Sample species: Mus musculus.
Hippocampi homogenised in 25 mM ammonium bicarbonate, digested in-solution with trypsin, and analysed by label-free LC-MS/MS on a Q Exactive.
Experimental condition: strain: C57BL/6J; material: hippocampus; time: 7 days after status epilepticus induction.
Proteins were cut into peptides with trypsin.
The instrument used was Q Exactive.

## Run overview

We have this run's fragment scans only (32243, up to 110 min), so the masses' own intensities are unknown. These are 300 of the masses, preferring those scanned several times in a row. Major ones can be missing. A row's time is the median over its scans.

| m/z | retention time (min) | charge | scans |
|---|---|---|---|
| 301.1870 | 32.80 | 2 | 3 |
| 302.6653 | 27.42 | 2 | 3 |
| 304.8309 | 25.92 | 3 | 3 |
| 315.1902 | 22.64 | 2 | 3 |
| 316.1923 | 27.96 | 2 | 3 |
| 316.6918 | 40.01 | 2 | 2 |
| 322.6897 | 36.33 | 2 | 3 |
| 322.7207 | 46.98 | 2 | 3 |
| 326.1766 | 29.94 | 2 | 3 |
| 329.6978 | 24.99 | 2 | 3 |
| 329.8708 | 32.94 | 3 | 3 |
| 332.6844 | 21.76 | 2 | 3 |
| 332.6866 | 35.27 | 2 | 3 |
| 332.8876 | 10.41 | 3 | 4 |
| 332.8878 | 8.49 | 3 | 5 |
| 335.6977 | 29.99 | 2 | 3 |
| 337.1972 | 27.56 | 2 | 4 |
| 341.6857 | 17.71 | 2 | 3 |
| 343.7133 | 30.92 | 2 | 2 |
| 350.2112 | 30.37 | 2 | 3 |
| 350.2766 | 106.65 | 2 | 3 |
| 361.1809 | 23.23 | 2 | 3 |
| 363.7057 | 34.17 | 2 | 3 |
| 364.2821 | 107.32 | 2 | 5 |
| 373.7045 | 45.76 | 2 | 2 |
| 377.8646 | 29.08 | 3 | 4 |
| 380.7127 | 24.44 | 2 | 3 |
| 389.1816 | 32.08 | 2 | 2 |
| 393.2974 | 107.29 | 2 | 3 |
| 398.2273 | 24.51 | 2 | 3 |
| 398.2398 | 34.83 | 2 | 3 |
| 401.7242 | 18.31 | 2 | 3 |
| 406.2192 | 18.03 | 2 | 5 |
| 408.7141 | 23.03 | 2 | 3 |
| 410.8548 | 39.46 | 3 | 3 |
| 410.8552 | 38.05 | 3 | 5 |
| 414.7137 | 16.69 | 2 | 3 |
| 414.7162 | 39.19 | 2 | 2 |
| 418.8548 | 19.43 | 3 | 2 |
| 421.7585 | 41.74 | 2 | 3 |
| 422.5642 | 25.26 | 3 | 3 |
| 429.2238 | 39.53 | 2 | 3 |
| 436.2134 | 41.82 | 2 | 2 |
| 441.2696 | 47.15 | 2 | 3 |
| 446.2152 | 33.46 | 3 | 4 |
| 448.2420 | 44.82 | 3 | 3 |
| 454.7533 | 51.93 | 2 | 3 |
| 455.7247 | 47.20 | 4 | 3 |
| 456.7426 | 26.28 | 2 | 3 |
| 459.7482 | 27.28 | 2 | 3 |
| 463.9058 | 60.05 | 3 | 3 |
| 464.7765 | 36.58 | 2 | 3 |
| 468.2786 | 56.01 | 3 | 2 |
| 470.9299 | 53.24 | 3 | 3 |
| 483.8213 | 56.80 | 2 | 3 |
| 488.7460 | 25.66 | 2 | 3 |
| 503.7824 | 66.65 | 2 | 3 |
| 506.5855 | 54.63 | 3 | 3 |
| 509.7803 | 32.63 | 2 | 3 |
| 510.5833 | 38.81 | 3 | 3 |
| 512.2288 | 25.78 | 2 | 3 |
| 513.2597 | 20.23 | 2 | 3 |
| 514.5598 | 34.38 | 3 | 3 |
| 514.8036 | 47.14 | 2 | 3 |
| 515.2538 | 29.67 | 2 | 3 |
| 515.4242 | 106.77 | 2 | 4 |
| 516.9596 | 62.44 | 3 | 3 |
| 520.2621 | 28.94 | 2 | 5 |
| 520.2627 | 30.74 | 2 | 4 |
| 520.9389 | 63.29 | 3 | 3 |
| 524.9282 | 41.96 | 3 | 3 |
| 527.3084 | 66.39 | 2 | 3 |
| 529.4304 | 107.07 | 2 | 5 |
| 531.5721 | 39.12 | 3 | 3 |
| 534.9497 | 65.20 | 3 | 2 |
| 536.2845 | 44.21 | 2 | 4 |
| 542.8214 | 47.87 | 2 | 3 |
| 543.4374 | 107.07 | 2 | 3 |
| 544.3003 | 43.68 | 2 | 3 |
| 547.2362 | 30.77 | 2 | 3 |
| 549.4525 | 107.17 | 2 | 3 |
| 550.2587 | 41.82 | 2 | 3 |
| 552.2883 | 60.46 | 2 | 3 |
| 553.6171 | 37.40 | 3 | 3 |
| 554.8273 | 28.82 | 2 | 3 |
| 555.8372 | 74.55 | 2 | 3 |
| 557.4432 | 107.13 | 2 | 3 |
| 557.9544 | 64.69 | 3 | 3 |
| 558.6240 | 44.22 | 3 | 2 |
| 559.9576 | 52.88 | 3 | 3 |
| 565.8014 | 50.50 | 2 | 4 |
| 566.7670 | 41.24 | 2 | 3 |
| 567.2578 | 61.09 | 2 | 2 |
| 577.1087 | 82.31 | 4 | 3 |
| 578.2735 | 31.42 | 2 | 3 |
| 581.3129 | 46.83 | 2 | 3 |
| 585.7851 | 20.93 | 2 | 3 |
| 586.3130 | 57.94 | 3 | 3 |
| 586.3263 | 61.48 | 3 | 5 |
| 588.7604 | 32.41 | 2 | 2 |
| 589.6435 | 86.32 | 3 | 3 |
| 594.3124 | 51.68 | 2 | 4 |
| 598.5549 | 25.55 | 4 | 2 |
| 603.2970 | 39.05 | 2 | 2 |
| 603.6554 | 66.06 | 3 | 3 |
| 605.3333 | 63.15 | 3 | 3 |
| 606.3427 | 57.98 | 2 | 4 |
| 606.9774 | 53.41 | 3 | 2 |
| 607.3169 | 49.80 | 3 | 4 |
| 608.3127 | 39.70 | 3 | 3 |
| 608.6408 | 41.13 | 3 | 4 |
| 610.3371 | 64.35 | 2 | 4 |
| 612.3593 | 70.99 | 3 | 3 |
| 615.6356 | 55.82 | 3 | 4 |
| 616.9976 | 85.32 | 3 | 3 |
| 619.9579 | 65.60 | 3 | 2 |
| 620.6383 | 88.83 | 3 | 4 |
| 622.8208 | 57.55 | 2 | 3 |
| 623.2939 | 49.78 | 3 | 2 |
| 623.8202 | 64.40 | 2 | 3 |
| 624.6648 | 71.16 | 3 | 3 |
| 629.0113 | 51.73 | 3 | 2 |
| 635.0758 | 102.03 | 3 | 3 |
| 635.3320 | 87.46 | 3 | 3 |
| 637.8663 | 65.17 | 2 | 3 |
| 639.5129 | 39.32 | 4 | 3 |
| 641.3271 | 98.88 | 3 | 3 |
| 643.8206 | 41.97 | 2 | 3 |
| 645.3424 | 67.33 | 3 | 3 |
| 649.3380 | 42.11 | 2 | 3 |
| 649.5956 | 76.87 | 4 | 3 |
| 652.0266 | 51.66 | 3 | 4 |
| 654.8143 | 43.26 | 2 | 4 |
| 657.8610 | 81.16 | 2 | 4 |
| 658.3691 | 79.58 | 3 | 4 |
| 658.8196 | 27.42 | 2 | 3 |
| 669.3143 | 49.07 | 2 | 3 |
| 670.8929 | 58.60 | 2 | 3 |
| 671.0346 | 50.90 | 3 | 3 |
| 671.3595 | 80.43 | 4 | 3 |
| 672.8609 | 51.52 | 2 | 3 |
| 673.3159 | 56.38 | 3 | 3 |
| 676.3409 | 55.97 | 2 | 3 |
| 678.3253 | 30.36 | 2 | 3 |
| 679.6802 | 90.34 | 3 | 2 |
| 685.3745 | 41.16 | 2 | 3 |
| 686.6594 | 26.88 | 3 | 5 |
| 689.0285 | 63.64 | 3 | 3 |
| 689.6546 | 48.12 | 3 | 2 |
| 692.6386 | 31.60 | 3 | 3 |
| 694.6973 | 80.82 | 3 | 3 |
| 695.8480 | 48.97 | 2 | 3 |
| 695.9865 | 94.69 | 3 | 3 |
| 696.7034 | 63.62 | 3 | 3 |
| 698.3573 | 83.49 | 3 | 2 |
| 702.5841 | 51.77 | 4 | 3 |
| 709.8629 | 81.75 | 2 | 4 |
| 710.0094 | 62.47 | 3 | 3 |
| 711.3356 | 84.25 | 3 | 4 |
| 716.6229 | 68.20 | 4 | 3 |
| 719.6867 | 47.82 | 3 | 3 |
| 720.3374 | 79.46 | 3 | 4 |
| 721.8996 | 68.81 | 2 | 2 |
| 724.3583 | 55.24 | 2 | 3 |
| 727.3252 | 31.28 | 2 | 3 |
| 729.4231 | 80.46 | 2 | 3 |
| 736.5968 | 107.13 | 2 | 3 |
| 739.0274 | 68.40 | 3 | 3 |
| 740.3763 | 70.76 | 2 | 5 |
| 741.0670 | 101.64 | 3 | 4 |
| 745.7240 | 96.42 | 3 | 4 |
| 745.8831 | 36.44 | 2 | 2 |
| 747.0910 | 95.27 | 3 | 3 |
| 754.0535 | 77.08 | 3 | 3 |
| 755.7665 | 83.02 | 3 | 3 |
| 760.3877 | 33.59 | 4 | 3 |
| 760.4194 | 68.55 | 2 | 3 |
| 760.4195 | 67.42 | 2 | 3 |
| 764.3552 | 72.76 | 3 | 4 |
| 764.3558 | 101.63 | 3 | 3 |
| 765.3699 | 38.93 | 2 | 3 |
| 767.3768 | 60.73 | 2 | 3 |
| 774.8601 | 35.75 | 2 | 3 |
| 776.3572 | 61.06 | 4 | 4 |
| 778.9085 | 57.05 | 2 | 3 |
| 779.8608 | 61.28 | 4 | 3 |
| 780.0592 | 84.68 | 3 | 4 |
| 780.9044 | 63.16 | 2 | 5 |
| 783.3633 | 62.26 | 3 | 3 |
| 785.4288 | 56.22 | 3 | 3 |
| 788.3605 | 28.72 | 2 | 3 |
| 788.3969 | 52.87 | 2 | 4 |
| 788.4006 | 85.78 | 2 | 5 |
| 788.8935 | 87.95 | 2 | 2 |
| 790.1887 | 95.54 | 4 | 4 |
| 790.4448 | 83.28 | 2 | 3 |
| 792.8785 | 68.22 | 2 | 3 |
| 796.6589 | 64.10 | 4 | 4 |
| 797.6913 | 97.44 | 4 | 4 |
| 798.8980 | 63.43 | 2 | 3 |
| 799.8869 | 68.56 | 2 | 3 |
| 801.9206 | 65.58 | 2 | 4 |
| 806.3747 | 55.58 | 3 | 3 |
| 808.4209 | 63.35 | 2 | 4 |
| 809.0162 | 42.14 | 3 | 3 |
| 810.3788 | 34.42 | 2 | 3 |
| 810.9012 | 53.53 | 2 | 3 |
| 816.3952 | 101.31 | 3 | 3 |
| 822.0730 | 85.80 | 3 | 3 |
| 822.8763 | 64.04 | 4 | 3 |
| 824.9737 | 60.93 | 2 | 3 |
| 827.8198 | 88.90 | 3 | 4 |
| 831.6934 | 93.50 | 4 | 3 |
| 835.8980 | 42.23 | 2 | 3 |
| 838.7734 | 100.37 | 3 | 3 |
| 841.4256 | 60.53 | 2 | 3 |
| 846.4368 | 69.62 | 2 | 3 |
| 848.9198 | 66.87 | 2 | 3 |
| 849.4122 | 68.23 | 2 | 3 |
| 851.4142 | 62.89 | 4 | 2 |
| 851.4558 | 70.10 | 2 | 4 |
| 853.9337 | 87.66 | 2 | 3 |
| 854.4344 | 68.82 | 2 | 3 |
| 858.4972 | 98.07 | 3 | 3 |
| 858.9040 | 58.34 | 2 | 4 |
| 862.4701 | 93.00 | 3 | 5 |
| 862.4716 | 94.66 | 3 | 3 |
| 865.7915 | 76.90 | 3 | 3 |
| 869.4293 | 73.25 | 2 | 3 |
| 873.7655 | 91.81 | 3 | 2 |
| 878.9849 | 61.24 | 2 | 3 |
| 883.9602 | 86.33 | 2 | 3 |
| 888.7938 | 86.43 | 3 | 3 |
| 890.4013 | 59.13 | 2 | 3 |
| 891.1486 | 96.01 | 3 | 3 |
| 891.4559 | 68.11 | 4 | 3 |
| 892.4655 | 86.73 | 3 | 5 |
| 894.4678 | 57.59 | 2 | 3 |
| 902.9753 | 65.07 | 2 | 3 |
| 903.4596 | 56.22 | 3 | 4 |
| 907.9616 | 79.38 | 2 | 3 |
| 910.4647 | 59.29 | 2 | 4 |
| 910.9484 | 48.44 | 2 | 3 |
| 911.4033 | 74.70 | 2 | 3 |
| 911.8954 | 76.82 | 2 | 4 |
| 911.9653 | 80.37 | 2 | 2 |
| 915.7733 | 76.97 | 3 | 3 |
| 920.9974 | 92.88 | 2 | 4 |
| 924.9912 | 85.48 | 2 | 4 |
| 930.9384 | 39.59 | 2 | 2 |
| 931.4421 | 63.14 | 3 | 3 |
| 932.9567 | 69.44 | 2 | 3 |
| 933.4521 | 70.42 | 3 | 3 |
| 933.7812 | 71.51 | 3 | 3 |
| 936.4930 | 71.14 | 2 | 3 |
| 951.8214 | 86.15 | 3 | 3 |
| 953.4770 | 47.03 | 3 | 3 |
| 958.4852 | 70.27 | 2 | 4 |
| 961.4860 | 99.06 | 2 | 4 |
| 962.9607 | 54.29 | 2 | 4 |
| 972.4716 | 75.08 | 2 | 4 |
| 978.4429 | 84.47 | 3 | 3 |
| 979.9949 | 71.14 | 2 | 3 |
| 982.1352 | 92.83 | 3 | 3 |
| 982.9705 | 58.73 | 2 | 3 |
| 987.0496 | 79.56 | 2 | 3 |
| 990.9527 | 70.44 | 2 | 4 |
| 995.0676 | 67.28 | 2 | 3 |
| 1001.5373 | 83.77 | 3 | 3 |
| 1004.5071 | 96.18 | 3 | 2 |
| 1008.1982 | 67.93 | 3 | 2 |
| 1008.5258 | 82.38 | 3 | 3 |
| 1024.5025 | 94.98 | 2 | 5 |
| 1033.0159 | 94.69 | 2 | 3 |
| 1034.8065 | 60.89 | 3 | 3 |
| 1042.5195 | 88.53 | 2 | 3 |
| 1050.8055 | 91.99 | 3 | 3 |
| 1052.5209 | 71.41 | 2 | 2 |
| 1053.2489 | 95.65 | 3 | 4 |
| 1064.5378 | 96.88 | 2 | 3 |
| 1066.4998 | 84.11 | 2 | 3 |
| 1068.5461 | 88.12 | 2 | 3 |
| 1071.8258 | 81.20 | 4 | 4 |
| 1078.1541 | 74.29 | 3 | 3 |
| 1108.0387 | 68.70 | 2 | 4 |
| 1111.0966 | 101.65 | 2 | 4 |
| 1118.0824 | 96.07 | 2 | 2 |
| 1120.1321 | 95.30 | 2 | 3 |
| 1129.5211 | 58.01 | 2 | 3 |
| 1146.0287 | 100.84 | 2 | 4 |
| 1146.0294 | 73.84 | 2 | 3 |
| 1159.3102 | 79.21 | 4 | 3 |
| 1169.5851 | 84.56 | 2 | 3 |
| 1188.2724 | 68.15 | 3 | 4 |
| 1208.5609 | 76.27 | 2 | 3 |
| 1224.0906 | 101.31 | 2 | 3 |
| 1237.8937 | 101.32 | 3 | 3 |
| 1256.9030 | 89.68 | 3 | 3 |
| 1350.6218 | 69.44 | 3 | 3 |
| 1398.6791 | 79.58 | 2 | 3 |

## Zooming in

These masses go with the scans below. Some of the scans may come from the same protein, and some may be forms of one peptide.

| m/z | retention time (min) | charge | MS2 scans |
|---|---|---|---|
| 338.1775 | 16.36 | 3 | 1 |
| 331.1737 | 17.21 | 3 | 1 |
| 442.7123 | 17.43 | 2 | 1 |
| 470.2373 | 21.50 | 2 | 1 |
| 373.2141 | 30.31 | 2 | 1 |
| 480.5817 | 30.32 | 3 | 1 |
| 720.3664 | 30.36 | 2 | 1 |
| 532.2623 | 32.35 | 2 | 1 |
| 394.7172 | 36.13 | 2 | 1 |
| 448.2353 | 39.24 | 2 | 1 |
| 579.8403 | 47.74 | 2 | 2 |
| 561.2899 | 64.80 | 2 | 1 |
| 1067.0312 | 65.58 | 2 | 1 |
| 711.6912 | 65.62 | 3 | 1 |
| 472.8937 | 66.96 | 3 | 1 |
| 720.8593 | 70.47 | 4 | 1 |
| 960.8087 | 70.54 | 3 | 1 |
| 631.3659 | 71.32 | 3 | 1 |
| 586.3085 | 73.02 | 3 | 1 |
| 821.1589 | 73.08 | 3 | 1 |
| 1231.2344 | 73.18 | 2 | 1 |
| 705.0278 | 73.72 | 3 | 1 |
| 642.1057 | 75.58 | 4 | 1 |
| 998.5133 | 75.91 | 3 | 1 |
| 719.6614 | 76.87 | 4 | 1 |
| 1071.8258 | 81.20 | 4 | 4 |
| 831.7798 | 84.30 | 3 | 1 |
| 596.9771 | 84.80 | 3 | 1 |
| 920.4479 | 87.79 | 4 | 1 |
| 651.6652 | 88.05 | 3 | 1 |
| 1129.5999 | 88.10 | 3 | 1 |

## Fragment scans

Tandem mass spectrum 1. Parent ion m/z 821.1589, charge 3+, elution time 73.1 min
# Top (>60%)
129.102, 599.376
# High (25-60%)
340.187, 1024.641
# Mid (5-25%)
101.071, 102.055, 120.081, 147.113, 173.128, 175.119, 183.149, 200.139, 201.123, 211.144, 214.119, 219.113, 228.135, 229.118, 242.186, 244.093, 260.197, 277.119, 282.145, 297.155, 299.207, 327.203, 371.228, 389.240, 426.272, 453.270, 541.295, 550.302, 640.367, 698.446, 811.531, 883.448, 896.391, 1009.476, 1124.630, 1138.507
Rank 1: IKPTTLQVENISIGGVLVPLELK
Match confidence: 90%
Other possibilities: none
Assigned peaks: 599.376 y5, 129.102 y1-H2O, 340.187 internal PLE, 1024.641 y10, 698.446 y6, 327.203 internal KPT, 453.270 internal PLEL, 214.119 internal GGV, 260.197 y2, 811.531 y7, 541.295 internal PTTLQ, 242.186 b2, 371.228 y3-H2O, 228.135 internal IGG, 389.240 y3, 1124.630 b10, 102.055 imm. E, 640.367 internal PTTLQV, 147.113 y1, 101.071 imm. Q

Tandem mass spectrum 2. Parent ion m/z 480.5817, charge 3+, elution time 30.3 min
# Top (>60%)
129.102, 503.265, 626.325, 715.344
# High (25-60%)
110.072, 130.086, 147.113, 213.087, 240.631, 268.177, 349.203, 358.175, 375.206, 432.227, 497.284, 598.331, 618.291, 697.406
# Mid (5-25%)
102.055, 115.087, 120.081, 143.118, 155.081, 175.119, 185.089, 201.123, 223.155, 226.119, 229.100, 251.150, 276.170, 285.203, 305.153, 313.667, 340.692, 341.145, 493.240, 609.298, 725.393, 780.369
Rank 1: KRPDEVPDAGPMK
Match confidence: 99%
Other possibilities: none
Assigned peaks: 626.325 b5, 129.102 y1-H2O, 503.265 y5, 715.344 y7, 618.291 y6, 497.284 b4, 147.113 y1, 213.087 internal PD, 375.206 y3, 130.086 y1-NH3, 432.227 y4, 268.177 b2-NH3, 240.631 b4-NH3(2+), 598.331 a5, 358.175 y7(2+), 609.298 b5-NH3, 102.055 imm. E, 341.145 internal PDAG, 725.393 b6, 313.667 b5(2+), 285.203 b2, 155.081 internal GP, 226.119 internal AGP, 305.153 b5-NH3(2+), 229.100 internal PM

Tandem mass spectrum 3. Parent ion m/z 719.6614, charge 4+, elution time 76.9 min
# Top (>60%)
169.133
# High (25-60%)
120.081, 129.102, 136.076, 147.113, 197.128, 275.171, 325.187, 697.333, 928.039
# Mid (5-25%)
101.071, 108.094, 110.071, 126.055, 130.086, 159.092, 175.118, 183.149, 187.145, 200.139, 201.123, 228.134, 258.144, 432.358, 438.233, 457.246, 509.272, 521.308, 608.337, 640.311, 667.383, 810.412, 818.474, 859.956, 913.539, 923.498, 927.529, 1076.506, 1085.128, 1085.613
Rank 1: VPPVQVSPLIKFGRYSALIIGMAYGAK
Match confidence: 90%
Other possibilities: none
Assigned peaks: 169.133 a2, 129.102 y1-H2O, 120.081 imm. F, 697.333 y7, 197.128 b2, 136.076 imm. Y, 275.171 y3, 325.187 internal PVQ, 147.113 y1, 101.071 imm. Q, 923.498 y9, 810.412 y8, 438.233 y4, 200.139 y2-H2O, 509.272 y5, 640.311 y6, 228.134 internal VQ, 258.144 y3-NH3, 608.337 internal PPVQVS, 130.086 y1-NH3, 201.123 y2-NH3, 521.308 b5

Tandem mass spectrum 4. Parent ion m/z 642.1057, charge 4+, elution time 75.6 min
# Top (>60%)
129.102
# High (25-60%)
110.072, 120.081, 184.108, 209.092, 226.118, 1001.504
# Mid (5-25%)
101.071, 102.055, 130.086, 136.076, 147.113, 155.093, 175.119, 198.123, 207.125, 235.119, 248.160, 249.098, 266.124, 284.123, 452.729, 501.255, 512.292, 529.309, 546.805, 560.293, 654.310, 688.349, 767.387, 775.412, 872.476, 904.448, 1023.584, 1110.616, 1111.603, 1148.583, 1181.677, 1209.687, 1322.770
Rank 1: NKPSLIRDLLDSVLPHLYNETK
Match confidence: 90%
Other possibilities: none
Assigned peaks: 129.102 y1-H2O, 110.072 imm. H, 226.118 b2-NH3, 1001.504 y8, 147.113 y1, 248.160 y2, 501.255 y8(2+), 102.055 imm. E, 767.387 y6, 904.448 y7, 654.310 y5, 130.086 y1-NH3, 136.076 imm. Y, 452.729 y7(2+)

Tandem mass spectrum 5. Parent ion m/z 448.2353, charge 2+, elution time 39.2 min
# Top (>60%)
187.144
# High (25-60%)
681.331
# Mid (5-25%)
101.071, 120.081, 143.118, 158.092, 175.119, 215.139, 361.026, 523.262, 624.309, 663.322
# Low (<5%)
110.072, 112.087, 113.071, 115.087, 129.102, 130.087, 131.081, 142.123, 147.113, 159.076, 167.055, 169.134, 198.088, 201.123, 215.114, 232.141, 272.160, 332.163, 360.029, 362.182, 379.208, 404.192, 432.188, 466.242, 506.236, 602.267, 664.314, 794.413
Rank 1: TLGTGSFGR
Match confidence: 99%
Other possibilities: none
Assigned peaks: 187.144 a2, 681.331 y7, 120.081 imm. F, 215.139 b2, 523.262 y5, 175.119 y1, 663.322 y7-H2O, 158.092 y1-NH3, 624.309 y6, 215.114 y2-NH3, 332.163 y7-H2O(2+), 466.242 y4, 362.182 y3-NH3, 112.087 imm. R-NH3, 232.141 y2, 159.076 internal GT, 272.160 b3, 379.208 y3, 131.081 internal GT-CO, 506.236 y5-NH3, 794.413 y8

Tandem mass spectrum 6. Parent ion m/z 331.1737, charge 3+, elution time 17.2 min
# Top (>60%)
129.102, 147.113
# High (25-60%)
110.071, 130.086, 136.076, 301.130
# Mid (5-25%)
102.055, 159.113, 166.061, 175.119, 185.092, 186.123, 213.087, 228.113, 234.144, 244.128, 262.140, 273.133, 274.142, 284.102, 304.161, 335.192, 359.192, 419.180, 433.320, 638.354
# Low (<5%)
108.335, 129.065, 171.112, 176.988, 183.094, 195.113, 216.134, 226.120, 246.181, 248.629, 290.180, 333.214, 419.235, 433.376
Rank 1: KGSEQESVK
Match confidence: 85%
Other possibilities: none
Assigned peaks: 129.102 y1-H2O, 147.113 y1, 130.086 y1-NH3, 102.055 imm. E, 186.123 b2, 246.181 y2, 333.214 y3

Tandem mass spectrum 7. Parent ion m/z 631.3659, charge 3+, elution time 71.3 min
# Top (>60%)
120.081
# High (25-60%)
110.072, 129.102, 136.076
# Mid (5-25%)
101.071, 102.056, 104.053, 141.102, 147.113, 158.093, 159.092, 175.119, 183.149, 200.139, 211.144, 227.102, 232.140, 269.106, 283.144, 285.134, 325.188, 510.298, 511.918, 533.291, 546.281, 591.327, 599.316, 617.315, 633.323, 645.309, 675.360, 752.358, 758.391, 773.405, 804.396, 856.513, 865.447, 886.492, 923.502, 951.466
Rank 1: KE[Carbamidomethyl]GGLGPLNIPLLADVTK
Match confidence: 20%
Other possibilities: [Carbamidomethyl]-KEGGLGPLNIPLLADVTK (15%)
The fragments leave the site open.
Assigned peaks (first sequence): 129.102 y1-H2O, 599.316 b6, 856.513 y8, 147.113 y1, 923.502 b9, 533.291 y5

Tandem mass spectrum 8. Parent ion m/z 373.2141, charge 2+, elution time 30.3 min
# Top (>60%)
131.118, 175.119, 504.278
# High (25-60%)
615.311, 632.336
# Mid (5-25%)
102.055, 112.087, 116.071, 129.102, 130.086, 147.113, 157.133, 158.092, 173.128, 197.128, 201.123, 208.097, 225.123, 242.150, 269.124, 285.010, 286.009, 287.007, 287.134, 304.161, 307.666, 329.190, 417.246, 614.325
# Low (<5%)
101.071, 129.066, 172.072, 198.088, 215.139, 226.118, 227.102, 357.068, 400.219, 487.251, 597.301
Rank 1: LASGELR
Match confidence: 40%
Other possibilities: none
Assigned peaks: 175.119 y1, 615.311 y6-NH3, 632.336 y6, 614.325 y6-H2O, 417.246 y3, 307.666 y6-H2O(2+), 158.092 y1-NH3, 157.133 a2, 102.055 imm. E, 112.087 imm. R-NH3, 400.219 y3-NH3

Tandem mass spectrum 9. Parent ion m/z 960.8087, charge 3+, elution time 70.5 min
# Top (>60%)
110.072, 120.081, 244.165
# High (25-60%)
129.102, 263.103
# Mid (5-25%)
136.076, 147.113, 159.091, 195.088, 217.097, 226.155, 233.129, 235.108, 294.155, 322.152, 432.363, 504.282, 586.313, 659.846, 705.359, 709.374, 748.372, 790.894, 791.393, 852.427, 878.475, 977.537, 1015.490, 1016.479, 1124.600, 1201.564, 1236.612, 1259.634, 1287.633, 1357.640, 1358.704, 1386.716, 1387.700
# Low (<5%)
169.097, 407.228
Rank 1: FDFPDELRPAVVHGVWYFNSPYPK
Match confidence: 99%
Other possibilities: none
Assigned peaks: 120.081 imm. F, 110.072 imm. H, 244.165 y2, 263.103 b2, 129.102 y1-H2O, 235.108 a2, 1358.704 a12, 226.155 y2-H2O, 147.113 y1, 791.393 b14(2+) iso1, 504.282 y4, 1386.716 b12, 136.076 imm. Y, 1201.564 y9, 195.088 internal HG, 159.091 imm. W, 790.894 b14(2+), 852.427 y7, 1015.490 y8, 294.155 internal VHG, 1357.640 y11, 1287.633 b11, 1259.634 a11, 705.359 y6, 407.228 y3, 169.097 internal PA

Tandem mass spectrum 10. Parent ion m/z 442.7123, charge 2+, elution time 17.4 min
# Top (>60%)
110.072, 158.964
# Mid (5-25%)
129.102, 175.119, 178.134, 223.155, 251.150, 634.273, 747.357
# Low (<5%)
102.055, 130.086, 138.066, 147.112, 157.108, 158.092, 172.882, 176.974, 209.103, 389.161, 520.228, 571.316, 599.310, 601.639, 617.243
Rank 1: HINNC[Carbamidomethyl]AR
Match confidence: 99%
Other possibilities: none
Assigned peaks: 110.072 imm. H, 223.155 a2, 634.273 y5, 747.357 y6, 175.119 y1, 251.150 b2, 617.243 y5-NH3, 520.228 y4, 158.092 y1-NH3, 157.108 y1-H2O, 389.161 y3-NH3

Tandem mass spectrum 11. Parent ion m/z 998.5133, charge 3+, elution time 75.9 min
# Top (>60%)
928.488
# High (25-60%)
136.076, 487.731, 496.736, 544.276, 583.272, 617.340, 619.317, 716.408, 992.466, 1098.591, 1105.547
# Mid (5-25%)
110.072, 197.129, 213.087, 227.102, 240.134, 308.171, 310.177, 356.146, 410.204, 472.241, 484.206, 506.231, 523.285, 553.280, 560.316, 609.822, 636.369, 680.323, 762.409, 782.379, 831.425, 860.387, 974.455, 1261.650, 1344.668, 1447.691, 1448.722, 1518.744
Rank 1: VPEEQPPNTLIGSLAADYGLPDVGHLYK
Match confidence: 70%
Other possibilities: PVEEQPPNTLIGSLAADYGLPDVGHLYK (30%)
The order of two neighbouring residues is in doubt.
Assigned peaks (first sequence): 928.488 y8, 583.272 b5, 1105.547 b10, 992.466 b9, 716.408 y6, 136.076 imm. Y, 619.317 internal PDVGHL, 1098.591 y10, 617.340 y5, 636.369 internal PPNTLI, 1261.650 y11, 974.455 b9-H2O, 506.231 internal PDVGH, 227.102 internal PE, 484.206 internal PEEQ, 110.072 imm. H, 1344.668 b13-H2O, 523.285 internal PPNTL, 410.204 internal PPNT, 310.177 y2, 560.316 y4, 213.087 internal PD, 356.146 internal PEE, 197.129 b2, 308.171 internal GHL, 831.425 y7, 1518.744 y14, 680.323 b6

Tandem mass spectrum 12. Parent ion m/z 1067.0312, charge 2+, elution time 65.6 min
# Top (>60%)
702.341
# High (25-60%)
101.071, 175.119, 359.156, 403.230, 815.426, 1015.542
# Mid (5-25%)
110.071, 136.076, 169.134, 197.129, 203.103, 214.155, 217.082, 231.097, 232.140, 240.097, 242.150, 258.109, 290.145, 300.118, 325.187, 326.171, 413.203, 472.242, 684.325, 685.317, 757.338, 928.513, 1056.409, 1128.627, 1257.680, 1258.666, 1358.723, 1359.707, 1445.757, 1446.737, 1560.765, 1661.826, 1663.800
Rank 1: TEQLTDSTEISLLPSDIDR
Match confidence: 99%
Other possibilities: none
Assigned peaks: 702.341 y6, 175.119 y1, 101.071 imm. Q, 359.156 b3, 1015.542 y9, 403.230 y3, 815.426 y7, 231.097 b2, 1128.627 y10, 1661.826 y15, 1560.765 y14, 203.103 a2, 1445.757 y13, 757.338 b7-H2O, 928.513 y8, 1257.680 y11, 685.317 y6-NH3, 1358.723 y12, 472.242 b4, 242.150 internal QL, 258.109 internal EQ, 214.155 internal QL-CO, 300.118 internal PSD, 684.325 y6-H2O, 413.203 internal LPSD, 240.097 internal EQ-H2O, 217.082 internal TD, 290.145 y2

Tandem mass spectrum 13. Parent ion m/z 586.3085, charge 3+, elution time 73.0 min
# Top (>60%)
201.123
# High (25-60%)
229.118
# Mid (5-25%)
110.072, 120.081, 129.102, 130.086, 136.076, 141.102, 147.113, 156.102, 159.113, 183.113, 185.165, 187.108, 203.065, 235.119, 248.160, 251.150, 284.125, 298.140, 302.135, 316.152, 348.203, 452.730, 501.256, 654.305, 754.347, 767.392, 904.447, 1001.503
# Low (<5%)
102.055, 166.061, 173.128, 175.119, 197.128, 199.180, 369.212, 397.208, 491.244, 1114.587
Compared with scan 4, this peptide measures about 808.49 Da lighter. Recurring here: that scan's y1, y2, y5, y6, y7, y7(2+), y8 and y8(2+).
Rank 1: DLLDSVLPHLYNETK
Match confidence: 99%
Other possibilities: none
Assigned peaks: 201.123 a2, 229.118 b2, 1001.503 y8, 129.102 y1-H2O, 235.119 internal PH, 284.125 internal DSV-H2O, 136.076 imm. Y, 767.392 y6, 298.140 internal LDS-H2O, 248.160 y2, 147.113 y1, 501.256 y8(2+), 110.072 imm. H, 302.135 internal DSV, 654.305 y5, 348.203 internal LPH, 316.152 internal LDS, 251.150 internal HL, 187.108 internal SV, 203.065 internal DS, 159.113 internal SV-CO, 130.086 y1-NH3, 754.347 internal PHLYNE, 904.447 y7, 452.730 y7(2+), 102.055 imm. E, 491.244 y4, 1114.587 y9

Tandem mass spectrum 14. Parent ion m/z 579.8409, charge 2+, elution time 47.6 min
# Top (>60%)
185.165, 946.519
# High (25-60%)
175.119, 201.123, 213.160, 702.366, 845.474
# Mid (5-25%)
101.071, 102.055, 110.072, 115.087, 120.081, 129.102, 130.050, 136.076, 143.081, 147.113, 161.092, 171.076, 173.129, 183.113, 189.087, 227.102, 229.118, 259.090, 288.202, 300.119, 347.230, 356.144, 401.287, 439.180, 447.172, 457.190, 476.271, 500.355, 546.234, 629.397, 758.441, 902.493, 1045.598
Rank 1: IVTSEEVIIR
Match confidence: 99%
Other possibilities: none
Assigned peaks: 185.165 a2, 946.519 y8, 175.119 y1, 213.160 b2, 201.123 internal VT, 845.474 y7, 229.118 internal EV, 629.397 y5, 500.355 y4, 758.441 y6, 1045.598 y9, 102.055 imm. E, 183.113 internal VT-H2O, 401.287 y3, 447.172 internal TSEE, 173.129 internal VT-CO, 161.092 internal TS-CO, 189.087 internal TS, 288.202 y2, 171.076 internal TS-H2O, 259.090 internal EE

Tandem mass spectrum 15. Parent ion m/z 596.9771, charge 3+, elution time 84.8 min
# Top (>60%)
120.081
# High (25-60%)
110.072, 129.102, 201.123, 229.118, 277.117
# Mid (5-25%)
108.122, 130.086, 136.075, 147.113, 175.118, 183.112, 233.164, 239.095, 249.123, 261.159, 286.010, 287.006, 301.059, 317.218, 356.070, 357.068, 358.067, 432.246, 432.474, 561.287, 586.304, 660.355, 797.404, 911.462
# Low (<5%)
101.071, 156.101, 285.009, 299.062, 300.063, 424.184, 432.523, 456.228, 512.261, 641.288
Rank 1: LDIFEFLNHVEDGLK
Match confidence: 99%
Other possibilities: none
Assigned peaks: 120.081 imm. F, 201.123 a2, 229.118 b2, 277.117 internal FE, 110.072 imm. H, 129.102 y1-H2O, 147.113 y1, 233.164 internal IF-CO, 249.123 internal FE-CO, 130.086 y1-NH3, 317.218 y3, 911.462 y8, 261.159 internal IF, 561.287 y5, 660.355 y6, 432.246 y4, 586.304 y10(2+), 797.404 y7, 456.228 y8(2+), 512.261 internal FLNH, 424.184 internal FEF

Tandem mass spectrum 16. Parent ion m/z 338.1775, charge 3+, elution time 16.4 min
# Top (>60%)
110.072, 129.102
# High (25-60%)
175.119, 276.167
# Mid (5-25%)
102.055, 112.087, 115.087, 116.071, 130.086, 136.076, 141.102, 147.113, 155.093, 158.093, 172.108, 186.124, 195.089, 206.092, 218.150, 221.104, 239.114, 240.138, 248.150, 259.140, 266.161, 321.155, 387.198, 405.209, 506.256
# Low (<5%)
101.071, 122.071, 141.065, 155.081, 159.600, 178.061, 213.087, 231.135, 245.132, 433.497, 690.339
Rank 1: HKPGSTETR
Match confidence: 98%
Other possibilities: none
Assigned peaks: 110.072 imm. H, 175.119 y1, 276.167 y2, 405.209 y3, 158.093 y1-NH3, 266.161 b2, 387.198 y3-H2O, 506.256 y4, 102.055 imm. E, 259.140 y2-NH3, 112.087 imm. R-NH3, 248.150 b2-H2O, 155.081 internal PG, 245.132 b5-H2O(2+)

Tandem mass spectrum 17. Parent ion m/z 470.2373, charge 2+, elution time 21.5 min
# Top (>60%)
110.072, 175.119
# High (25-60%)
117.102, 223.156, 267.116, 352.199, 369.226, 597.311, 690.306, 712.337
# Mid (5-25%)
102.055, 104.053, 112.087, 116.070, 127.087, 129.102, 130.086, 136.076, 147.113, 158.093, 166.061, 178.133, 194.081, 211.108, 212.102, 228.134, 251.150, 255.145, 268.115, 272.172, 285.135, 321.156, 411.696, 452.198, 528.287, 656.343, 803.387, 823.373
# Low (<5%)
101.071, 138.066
Rank 1: VQDGGNPPR
Match confidence: 99%
Other possibilities: none
Assigned peaks: 175.119 y1, 712.337 y7, 597.311 y6, 369.226 y3, 352.199 y3-NH3, 158.093 y1-NH3, 211.108 b2-NH3, 823.373 y8-NH3, 255.145 y2-NH3, 411.696 y8-H2O(2+), 112.087 imm. R-NH3, 272.172 y2, 228.134 b2, 212.102 internal NP, 101.071 imm. Q

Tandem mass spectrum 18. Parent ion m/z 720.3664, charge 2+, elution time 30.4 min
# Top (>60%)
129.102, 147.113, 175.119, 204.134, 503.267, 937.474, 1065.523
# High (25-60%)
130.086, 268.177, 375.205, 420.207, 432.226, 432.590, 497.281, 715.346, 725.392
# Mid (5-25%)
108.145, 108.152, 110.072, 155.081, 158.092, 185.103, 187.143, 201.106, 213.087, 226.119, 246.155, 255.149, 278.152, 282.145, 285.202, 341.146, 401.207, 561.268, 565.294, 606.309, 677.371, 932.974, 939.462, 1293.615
The same neutral mass as scan 2, at another charge and at about the same time. Recurring here: scan 2's b2, b4, b6, y1, y3, y4, y5 and y7.
Rank 1: KRPDEVPDAGPMK
Match confidence: 99%
Other possibilities: none
Assigned peaks: 147.113 y1, 503.267 y5, 1065.523 b10, 129.102 y1-H2O, 937.474 b8, 375.205 y3, 268.177 b2-NH3, 130.086 y1-NH3, 432.226 y4, 497.281 b4, 715.346 y7, 725.392 b6, 285.202 b2, 155.081 internal GP, 278.152 y2, 213.087 internal PD, 1293.615 b12, 341.146 internal PDAG, 226.119 internal AGP

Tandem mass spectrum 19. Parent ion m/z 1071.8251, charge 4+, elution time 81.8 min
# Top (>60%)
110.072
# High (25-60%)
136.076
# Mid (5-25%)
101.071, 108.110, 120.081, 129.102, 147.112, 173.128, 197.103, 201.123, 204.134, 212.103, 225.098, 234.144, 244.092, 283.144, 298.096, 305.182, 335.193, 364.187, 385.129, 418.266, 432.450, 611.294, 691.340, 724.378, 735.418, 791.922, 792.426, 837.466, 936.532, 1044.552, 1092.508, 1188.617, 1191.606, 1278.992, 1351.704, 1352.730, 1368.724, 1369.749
Rank 1: LLSHC[Carbamidomethyl]LLVTLASHHPADFTPAVHASLDKFLASVSTVLTSK
Match confidence: 30%
Other possibilities: LLSHC[Carbamidomethyl]LLVTLASHHPADFTPAVHASLDKFIASVSTVLTSK (30%)
The sequence fits with Ile and with Leu.
Assigned peaks (first sequence): 110.072 imm. H, 120.081 imm. F, 611.294 b5, 129.102 y1-H2O, 1351.704 y26(2+), 335.193 y3, 147.112 y1, 234.144 y2, 724.378 b6, 385.129 internal SHC[Carbamidomethyl], 735.418 y7, 791.922 b14(2+), 837.466 b7, 936.532 b8

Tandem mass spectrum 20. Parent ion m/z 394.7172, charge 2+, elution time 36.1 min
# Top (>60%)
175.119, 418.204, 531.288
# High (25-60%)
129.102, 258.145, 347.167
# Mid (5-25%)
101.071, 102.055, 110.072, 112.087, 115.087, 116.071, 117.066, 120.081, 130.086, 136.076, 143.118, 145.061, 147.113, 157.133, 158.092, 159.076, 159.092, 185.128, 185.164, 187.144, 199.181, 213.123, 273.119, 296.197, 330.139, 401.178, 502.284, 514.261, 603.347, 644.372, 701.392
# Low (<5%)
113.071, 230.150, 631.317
Rank 1: SGLLAGDR
Match confidence: 99%
Other possibilities: none
Assigned peaks: 418.204 y4, 175.119 y1, 531.288 y5, 258.145 b3, 347.167 y3, 158.092 y1-NH3, 145.061 b2, 330.139 y3-NH3, 401.178 y4-NH3, 185.128 internal LA, 273.119 y2-NH3, 112.087 imm. R-NH3, 117.066 a2, 644.372 y6, 157.133 internal LA-CO, 514.261 y5-NH3, 701.392 y7, 230.150 a3

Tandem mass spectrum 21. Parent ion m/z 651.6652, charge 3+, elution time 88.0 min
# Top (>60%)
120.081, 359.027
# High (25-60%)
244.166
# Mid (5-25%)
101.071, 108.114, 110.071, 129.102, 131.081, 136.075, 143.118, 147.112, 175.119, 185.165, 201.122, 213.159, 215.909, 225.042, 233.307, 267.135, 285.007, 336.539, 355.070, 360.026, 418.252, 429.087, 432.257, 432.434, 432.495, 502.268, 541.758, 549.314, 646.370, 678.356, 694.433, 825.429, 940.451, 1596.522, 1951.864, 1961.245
Rank 1: VLVDMDGVLADFEGGFLR
Match confidence: 90%
Other possibilities: none
Assigned peaks: 120.081 imm. F, 185.165 a2, 549.314 y5, 175.119 y1, 213.159 b2, 940.451 y8, 678.356 y6, 825.429 y7

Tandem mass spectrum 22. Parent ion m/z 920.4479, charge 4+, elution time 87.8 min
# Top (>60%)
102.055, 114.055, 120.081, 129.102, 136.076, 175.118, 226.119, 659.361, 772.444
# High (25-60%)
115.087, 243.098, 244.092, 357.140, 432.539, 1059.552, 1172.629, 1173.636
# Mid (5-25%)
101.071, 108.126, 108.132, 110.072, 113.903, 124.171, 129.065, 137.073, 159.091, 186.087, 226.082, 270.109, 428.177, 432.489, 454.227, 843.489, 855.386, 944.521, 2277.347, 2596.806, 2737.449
Rank 1: [Acetyl]-AENADDDLNSNLLHAPYLTGDPQLDTAIGQWLR
Match confidence: 90%
Other possibilities: none
Assigned peaks: 226.119 internal PQ, 659.361 y5, 102.055 imm. E, 136.076 imm. Y, 772.444 y6, 114.055 b1, 175.118 y1, 357.140 b3, 1059.552 y9, 1173.636 y10 iso1, 1172.629 y10, 243.098 b2, 244.092 internal EN, 428.177 b4, 843.489 y7, 454.227 internal DPQL, 186.087 internal NA, 226.082 internal EN-H2O, 159.091 imm. W, 944.521 y8, 110.072 imm. H, 270.109 internal GDP, 101.071 imm. Q

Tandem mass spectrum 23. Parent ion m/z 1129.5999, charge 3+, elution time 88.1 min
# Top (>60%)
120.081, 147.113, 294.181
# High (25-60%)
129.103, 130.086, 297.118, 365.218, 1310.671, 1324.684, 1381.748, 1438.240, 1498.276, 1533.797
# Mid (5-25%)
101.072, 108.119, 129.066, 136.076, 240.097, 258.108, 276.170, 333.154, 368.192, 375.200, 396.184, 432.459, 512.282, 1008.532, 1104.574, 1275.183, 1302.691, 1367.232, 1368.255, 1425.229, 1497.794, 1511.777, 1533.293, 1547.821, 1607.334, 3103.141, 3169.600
Rank 1: EQGVLSFWRGNLANVIRYFPTQALNFAFK
Match confidence: 60%
Other possibilities: none
Assigned peaks: 120.081 imm. F, 147.113 y1, 294.181 y2, 129.103 y1-H2O, 365.218 y3, 130.086 y1-NH3, 1324.684 b23(2+), 297.118 b3-H2O, 1438.240 b25(2+), 240.097 b2-H2O, 1511.777 b26(2+), 101.072 imm. Q, 512.282 y4, 396.184 b4-H2O, 276.170 y2-H2O, 136.076 imm. Y, 333.154 internal NFA, 375.200 internal LNF, 258.108 b2

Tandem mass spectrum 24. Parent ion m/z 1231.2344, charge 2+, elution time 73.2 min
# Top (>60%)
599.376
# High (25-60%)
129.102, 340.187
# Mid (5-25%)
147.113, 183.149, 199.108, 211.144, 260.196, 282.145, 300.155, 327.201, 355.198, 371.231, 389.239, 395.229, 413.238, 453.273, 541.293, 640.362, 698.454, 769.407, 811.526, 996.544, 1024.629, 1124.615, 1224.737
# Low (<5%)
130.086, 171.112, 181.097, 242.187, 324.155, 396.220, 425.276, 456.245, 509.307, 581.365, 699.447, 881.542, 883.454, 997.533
Same neutral mass as scan 1, at another charge and at about the same time. Recurring here: that scan's b2, b10, y1, y2, y3, y5, y7 and y10.
Rank 1: IKPTTLQVENISIGGVLVPLELK
Match confidence: 99%
Other possibilities: none
Assigned peaks: 599.376 y5, 129.102 y1-H2O, 340.187 internal PLE, 211.144 internal PL, 453.273 internal PLEL, 282.145 internal PTT-H2O, 183.149 internal PL-CO, 371.231 y3-H2O, 541.293 internal PTTLQ, 260.196 y2, 640.362 internal PTTLQV, 1224.737 y12, 300.155 internal PTT, 147.113 y1, 413.238 internal PTTL, 389.239 y3, 1024.629 y10, 1124.615 b10, 811.526 y7, 199.108 internal PT, 327.201 internal KPT, 130.086 y1-NH3, 581.365 y5-H2O, 881.542 b8, 181.097 internal PT-H2O, 456.245 internal VENI, 242.187 b2, 171.112 internal IG

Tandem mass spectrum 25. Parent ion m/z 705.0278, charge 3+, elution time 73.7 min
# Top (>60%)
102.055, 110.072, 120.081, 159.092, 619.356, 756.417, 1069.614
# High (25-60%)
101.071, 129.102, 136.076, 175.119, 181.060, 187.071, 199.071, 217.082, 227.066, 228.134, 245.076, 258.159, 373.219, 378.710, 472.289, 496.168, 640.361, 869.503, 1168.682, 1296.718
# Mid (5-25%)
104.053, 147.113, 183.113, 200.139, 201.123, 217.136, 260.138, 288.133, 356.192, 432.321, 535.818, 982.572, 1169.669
Rank 1: EDEGTWVQVSLLHFVPTR
Match confidence: 99%
Other possibilities: none
Assigned peaks: 120.081 imm. F, 159.092 imm. W, 110.072 imm. H, 1069.614 y9, 756.417 y6, 102.055 a1, 619.356 y5, 227.066 b2-H2O, 373.219 y3, 228.134 y4-NH3(2+), 245.076 b2, 101.071 imm. Q, 472.289 y4, 869.503 y7, 1168.682 y10, 217.082 a2, 175.119 y1, 258.159 y2-H2O, 378.710 y6(2+), 187.071 internal EG, 640.361 y11-NH3(2+), 1296.718 y11, 982.572 y8, 288.133 internal TW, 356.192 y3-NH3, 201.123 internal SL, 260.138 internal TW-CO, 183.113 internal SL-H2O

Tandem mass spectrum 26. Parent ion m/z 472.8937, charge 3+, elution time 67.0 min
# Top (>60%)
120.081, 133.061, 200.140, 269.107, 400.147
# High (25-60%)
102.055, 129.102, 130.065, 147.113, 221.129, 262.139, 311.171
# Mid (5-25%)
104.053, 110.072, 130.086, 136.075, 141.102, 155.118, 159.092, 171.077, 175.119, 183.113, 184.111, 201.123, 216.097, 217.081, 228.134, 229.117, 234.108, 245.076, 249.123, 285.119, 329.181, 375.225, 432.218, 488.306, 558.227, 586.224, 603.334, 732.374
Rank 1: MHMWVEDLLDK
Match confidence: 99%
Other possibilities: none
Assigned peaks: 269.107 b2, 400.147 b3, 262.139 y2, 102.055 imm. E, 147.113 y1, 129.102 y1-H2O, 375.225 y3, 130.086 y1-NH3, 110.072 imm. H, 159.092 imm. W, 603.334 y5, 488.306 y4, 732.374 y6, 586.224 b4, 104.053 imm. M, 558.227 a4

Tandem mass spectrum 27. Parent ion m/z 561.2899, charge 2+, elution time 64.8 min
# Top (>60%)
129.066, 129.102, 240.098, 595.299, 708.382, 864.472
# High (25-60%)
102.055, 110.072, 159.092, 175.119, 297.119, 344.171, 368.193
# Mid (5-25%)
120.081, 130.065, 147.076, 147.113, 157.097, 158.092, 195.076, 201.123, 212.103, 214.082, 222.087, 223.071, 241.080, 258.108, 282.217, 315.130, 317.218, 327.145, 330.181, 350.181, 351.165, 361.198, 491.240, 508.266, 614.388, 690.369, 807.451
Rank 1: EQGVLSFWR
Match confidence: 99%
Other possibilities: none
Assigned peaks: 708.382 y5, 864.472 y7, 595.299 y4, 129.102 internal GV-CO, 240.098 b2-H2O, 297.119 b3-H2O, 175.119 y1, 102.055 a1, 159.092 imm. W, 344.171 y2-NH3, 120.081 imm. F, 508.266 y3, 361.198 y2, 158.092 y1-NH3, 807.451 y6, 157.097 internal GV, 258.108 b2, 315.130 b3, 241.080 b2-NH3, 690.369 y5-H2O, 201.123 internal LS, 491.240 y3-NH3

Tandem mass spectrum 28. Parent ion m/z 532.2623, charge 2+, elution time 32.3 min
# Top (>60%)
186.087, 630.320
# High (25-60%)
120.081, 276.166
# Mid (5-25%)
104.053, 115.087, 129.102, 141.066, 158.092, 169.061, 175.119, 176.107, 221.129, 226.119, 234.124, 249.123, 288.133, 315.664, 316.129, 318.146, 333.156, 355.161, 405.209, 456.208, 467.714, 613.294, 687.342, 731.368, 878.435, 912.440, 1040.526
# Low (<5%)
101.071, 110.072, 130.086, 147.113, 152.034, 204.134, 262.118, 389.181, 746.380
Rank 1: ANFTPQETR
Match confidence: 99%
Other possibilities: none
Assigned peaks: 630.320 y5, 186.087 b2, 120.081 imm. F, 276.166 y2, 878.435 y7, 731.368 y6, 169.061 b2-NH3, 175.119 y1, 226.119 internal PQ, 315.664 y5(2+), 158.092 a2, 613.294 y5-NH3, 221.129 internal FT-CO, 249.123 internal FT, 333.156 b3, 405.209 y3, 355.161 internal PQE, 234.124 internal NF-CO, 316.129 b3-NH3, 456.208 internal TPQE, 101.071 imm. Q, 262.118 internal NF

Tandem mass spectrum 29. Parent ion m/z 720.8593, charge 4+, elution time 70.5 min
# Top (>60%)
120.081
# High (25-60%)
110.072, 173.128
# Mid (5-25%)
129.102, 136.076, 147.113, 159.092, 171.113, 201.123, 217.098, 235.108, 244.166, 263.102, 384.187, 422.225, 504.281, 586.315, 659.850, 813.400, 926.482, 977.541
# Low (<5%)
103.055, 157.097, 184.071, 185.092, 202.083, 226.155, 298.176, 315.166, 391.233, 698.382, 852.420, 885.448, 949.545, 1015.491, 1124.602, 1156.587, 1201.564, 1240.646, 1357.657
The same neutral mass as scan 9, in a different charge state and at about the same time. Shared peaks include scan 9's b2, y1, y2, y4, y7, y8, y9 and y11.
Rank 1: FDFPDELRPAVVHGVWYFNSPYPK
Match confidence: 90%
Other possibilities: none
Assigned peaks: 120.081 imm. F, 110.072 imm. H, 244.166 y2, 235.108 a2, 263.102 b2, 129.102 y1-H2O, 147.113 y1, 136.076 imm. Y, 504.281 y4, 159.092 imm. W, 171.113 internal AV, 185.092 internal SP, 226.155 y2-H2O, 1201.564 y9, 1015.491 y8, 157.097 internal GV, 202.083 internal NS, 852.420 y7, 1357.657 y11, 184.071 internal NS-H2O

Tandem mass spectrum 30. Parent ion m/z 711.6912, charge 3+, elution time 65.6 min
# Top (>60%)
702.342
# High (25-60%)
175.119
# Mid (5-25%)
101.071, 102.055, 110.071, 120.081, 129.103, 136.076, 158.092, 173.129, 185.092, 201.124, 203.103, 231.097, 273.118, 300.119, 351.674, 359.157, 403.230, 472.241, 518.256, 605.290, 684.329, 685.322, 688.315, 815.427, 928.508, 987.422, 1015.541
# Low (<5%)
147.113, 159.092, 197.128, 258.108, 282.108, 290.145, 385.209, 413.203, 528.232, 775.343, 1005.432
Same neutral mass as scan 12, in a different charge state and at about the same time. Shared peaks include scan 12's b4, y1, y2, y3, y6, y7, y8 and y9.
Rank 1: TEQLTDSTEISLLPSDIDR
Match confidence: 99%
Other possibilities: none
Assigned peaks: 702.342 y6, 175.119 y1, 403.230 y3, 815.427 y7, 101.071 imm. Q, 231.097 b2, 351.674 y6(2+), 203.103 a2, 359.157 b3, 1015.541 y9, 300.119 internal PSD, 605.290 y5, 102.055 imm. E, 201.124 internal IS, 185.092 internal PS, 472.241 b4, 928.508 y8, 173.129 internal IS-CO, 684.329 y6-H2O, 685.322 y6-NH3, 518.256 y4, 987.422 b9-H2O, 688.315 b6, 158.092 y1-NH3, 273.118 y2-NH3, 290.145 y2, 775.343 b7, 528.232 internal PSDID, 1005.432 b9, 282.108 internal PSD-H2O, 413.203 internal LPSD, 258.108 internal EQ

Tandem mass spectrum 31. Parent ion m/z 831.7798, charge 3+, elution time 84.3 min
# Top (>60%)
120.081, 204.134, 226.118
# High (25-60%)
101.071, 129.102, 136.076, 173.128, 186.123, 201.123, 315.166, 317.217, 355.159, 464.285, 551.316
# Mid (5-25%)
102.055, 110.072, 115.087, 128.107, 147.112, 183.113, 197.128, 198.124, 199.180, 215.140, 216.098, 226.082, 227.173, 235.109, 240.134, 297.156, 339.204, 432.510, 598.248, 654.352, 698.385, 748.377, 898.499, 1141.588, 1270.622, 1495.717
Rank 1: VTNVGSLLLTPQENESLFSFLGK
Match confidence: 99%
Other possibilities: none
Assigned peaks: 120.081 imm. F, 226.118 internal PQ, 204.134 y2, 129.102 y1-H2O, 355.159 internal PQE, 317.217 y3, 315.166 b3, 201.123 b2, 186.123 y2-H2O, 551.316 y5, 173.128 a2, 101.071 imm. Q, 464.285 y4, 216.098 internal TN, 598.248 internal PQENE, 147.112 y1, 297.156 b3-H2O, 698.385 y6, 748.377 y13(2+), 183.113 b2-H2O, 898.499 y8, 1270.622 y11, 1495.717 y13, 199.180 internal LL-CO, 198.124 internal PQ-CO, 215.140 internal LT, 102.055 imm. E, 235.109 internal FS, 227.173 internal LL, 197.128 internal LT-H2O, 654.352 b7-NH3, 1141.588 y10

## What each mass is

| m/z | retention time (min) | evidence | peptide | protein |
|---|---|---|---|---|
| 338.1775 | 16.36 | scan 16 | HKPGSTETR | Ssb |
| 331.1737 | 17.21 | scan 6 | KGSEQESVK | Prkaca |
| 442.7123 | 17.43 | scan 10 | HINNC[Carbamidomethyl]AR | Impact |
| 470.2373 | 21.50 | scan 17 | VQDGGNPPR | Pcdh1 |
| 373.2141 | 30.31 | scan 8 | LASGELR (only a guess) | Igsf8, if the peptide is right |
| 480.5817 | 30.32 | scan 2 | KRPDEVPDAGPMK | a variant or close relative of Nptn |
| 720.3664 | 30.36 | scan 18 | KRPDEVPDAGPMK | a variant or close relative of Nptn |
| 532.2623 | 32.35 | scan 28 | ANFTPQETR | Bcas1 |
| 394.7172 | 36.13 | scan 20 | SGLLAGDR | Nherf1 |
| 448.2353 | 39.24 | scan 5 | TLGTGSFGR | Prkaca (or a close relative) |
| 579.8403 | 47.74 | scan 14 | IVTSEEVIIR | Nptn |
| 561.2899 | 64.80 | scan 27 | EQGVLSFWR | Slc25a5 |
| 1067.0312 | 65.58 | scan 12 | TEQLTDSTEISLLPSDIDR | Gpd2 |
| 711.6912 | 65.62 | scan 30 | TEQLTDSTEISLLPSDIDR | Gpd2 |
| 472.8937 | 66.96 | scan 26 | MHMWVEDLLDK | Pcyox1 |
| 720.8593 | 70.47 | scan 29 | FDFPDELRPAVVHGVWYFNSPYPK | Mag |
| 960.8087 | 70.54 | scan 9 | FDFPDELRPAVVHGVWYFNSPYPK | Mag |
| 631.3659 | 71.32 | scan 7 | KE[Carbamidomethyl]GGLGPLNIPLLADVTK (only a guess) | Prdx2, if the peptide is right |
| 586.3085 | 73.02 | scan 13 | DLLDSVLPHLYNETK | Cand1 |
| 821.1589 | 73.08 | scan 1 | IKPTTLQVENISIGGVLVPLELK | Cnrip1 |
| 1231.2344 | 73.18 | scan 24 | IKPTTLQVENISIGGVLVPLELK | Cnrip1 |
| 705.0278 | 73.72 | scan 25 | EDEGTWVQVSLLHFVPTR | Mag |
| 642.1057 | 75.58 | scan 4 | NKPSLIRDLLDSVLPHLYNETK | Cand1 |
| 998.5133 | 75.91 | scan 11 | VPEEQPPNTLIGSLAADYGLPDVGHLYK (uncertain) | Pcdh1, if the peptide is right |
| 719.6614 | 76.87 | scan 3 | VPPVQVSPLIKFGRYSALIIGMAYGAK | Atp5me |
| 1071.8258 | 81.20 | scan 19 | LLSHC[Carbamidomethyl]LLVTLASHHPADFTPAVHASLDKFLASVSTVLTSK (only a guess) | Hba-a1, if the peptide is right |
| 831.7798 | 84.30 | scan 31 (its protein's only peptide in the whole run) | VTNVGSLLLTPQENESLFSFLGK | Wasl (rests on one peptide) |
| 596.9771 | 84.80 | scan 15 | LDIFEFLNHVEDGLK | Cand1 |
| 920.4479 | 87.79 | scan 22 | [Acetyl]-AENADDDLNSNLLHAPYLTGDPQLDTAIGQWLR | Pgm2l1 |
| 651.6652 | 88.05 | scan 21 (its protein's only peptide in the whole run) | VLVDMDGVLADFEGGFLR | Nt5m (rests on one peptide) |
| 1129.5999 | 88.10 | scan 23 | EQGVLSFWRGNLANVIRYFPTQALNFAFK (uncertain) | Slc25a5, if the peptide is right |

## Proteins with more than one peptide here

- Scans 2, 14 and 18: 2 peptides of Neuroplastin (Nptn, P97300) or of its close relatives.
- Scans 4, 13 and 15: 3 peptides of Cullin-associated NEDD8-dissociated protein 1 (Cand1, Q6ZQ38). These scans cover residues 1036-1057 and 1100-1114 of its 1230 residues.
- Scans 5 and 6: 2 peptides of cAMP-dependent protein kinase catalytic subunit alpha (Prkaca, P05132). These scans cover residues 9-17 and 49-57 of its 351 residues. 1 of the peptides could also come from a close relative.
- Scans 9, 25 and 29: 2 peptides of Myelin-associated glycoprotein (Mag, P20917). These scans cover residues 44-67 and 191-208 of its 627 residues.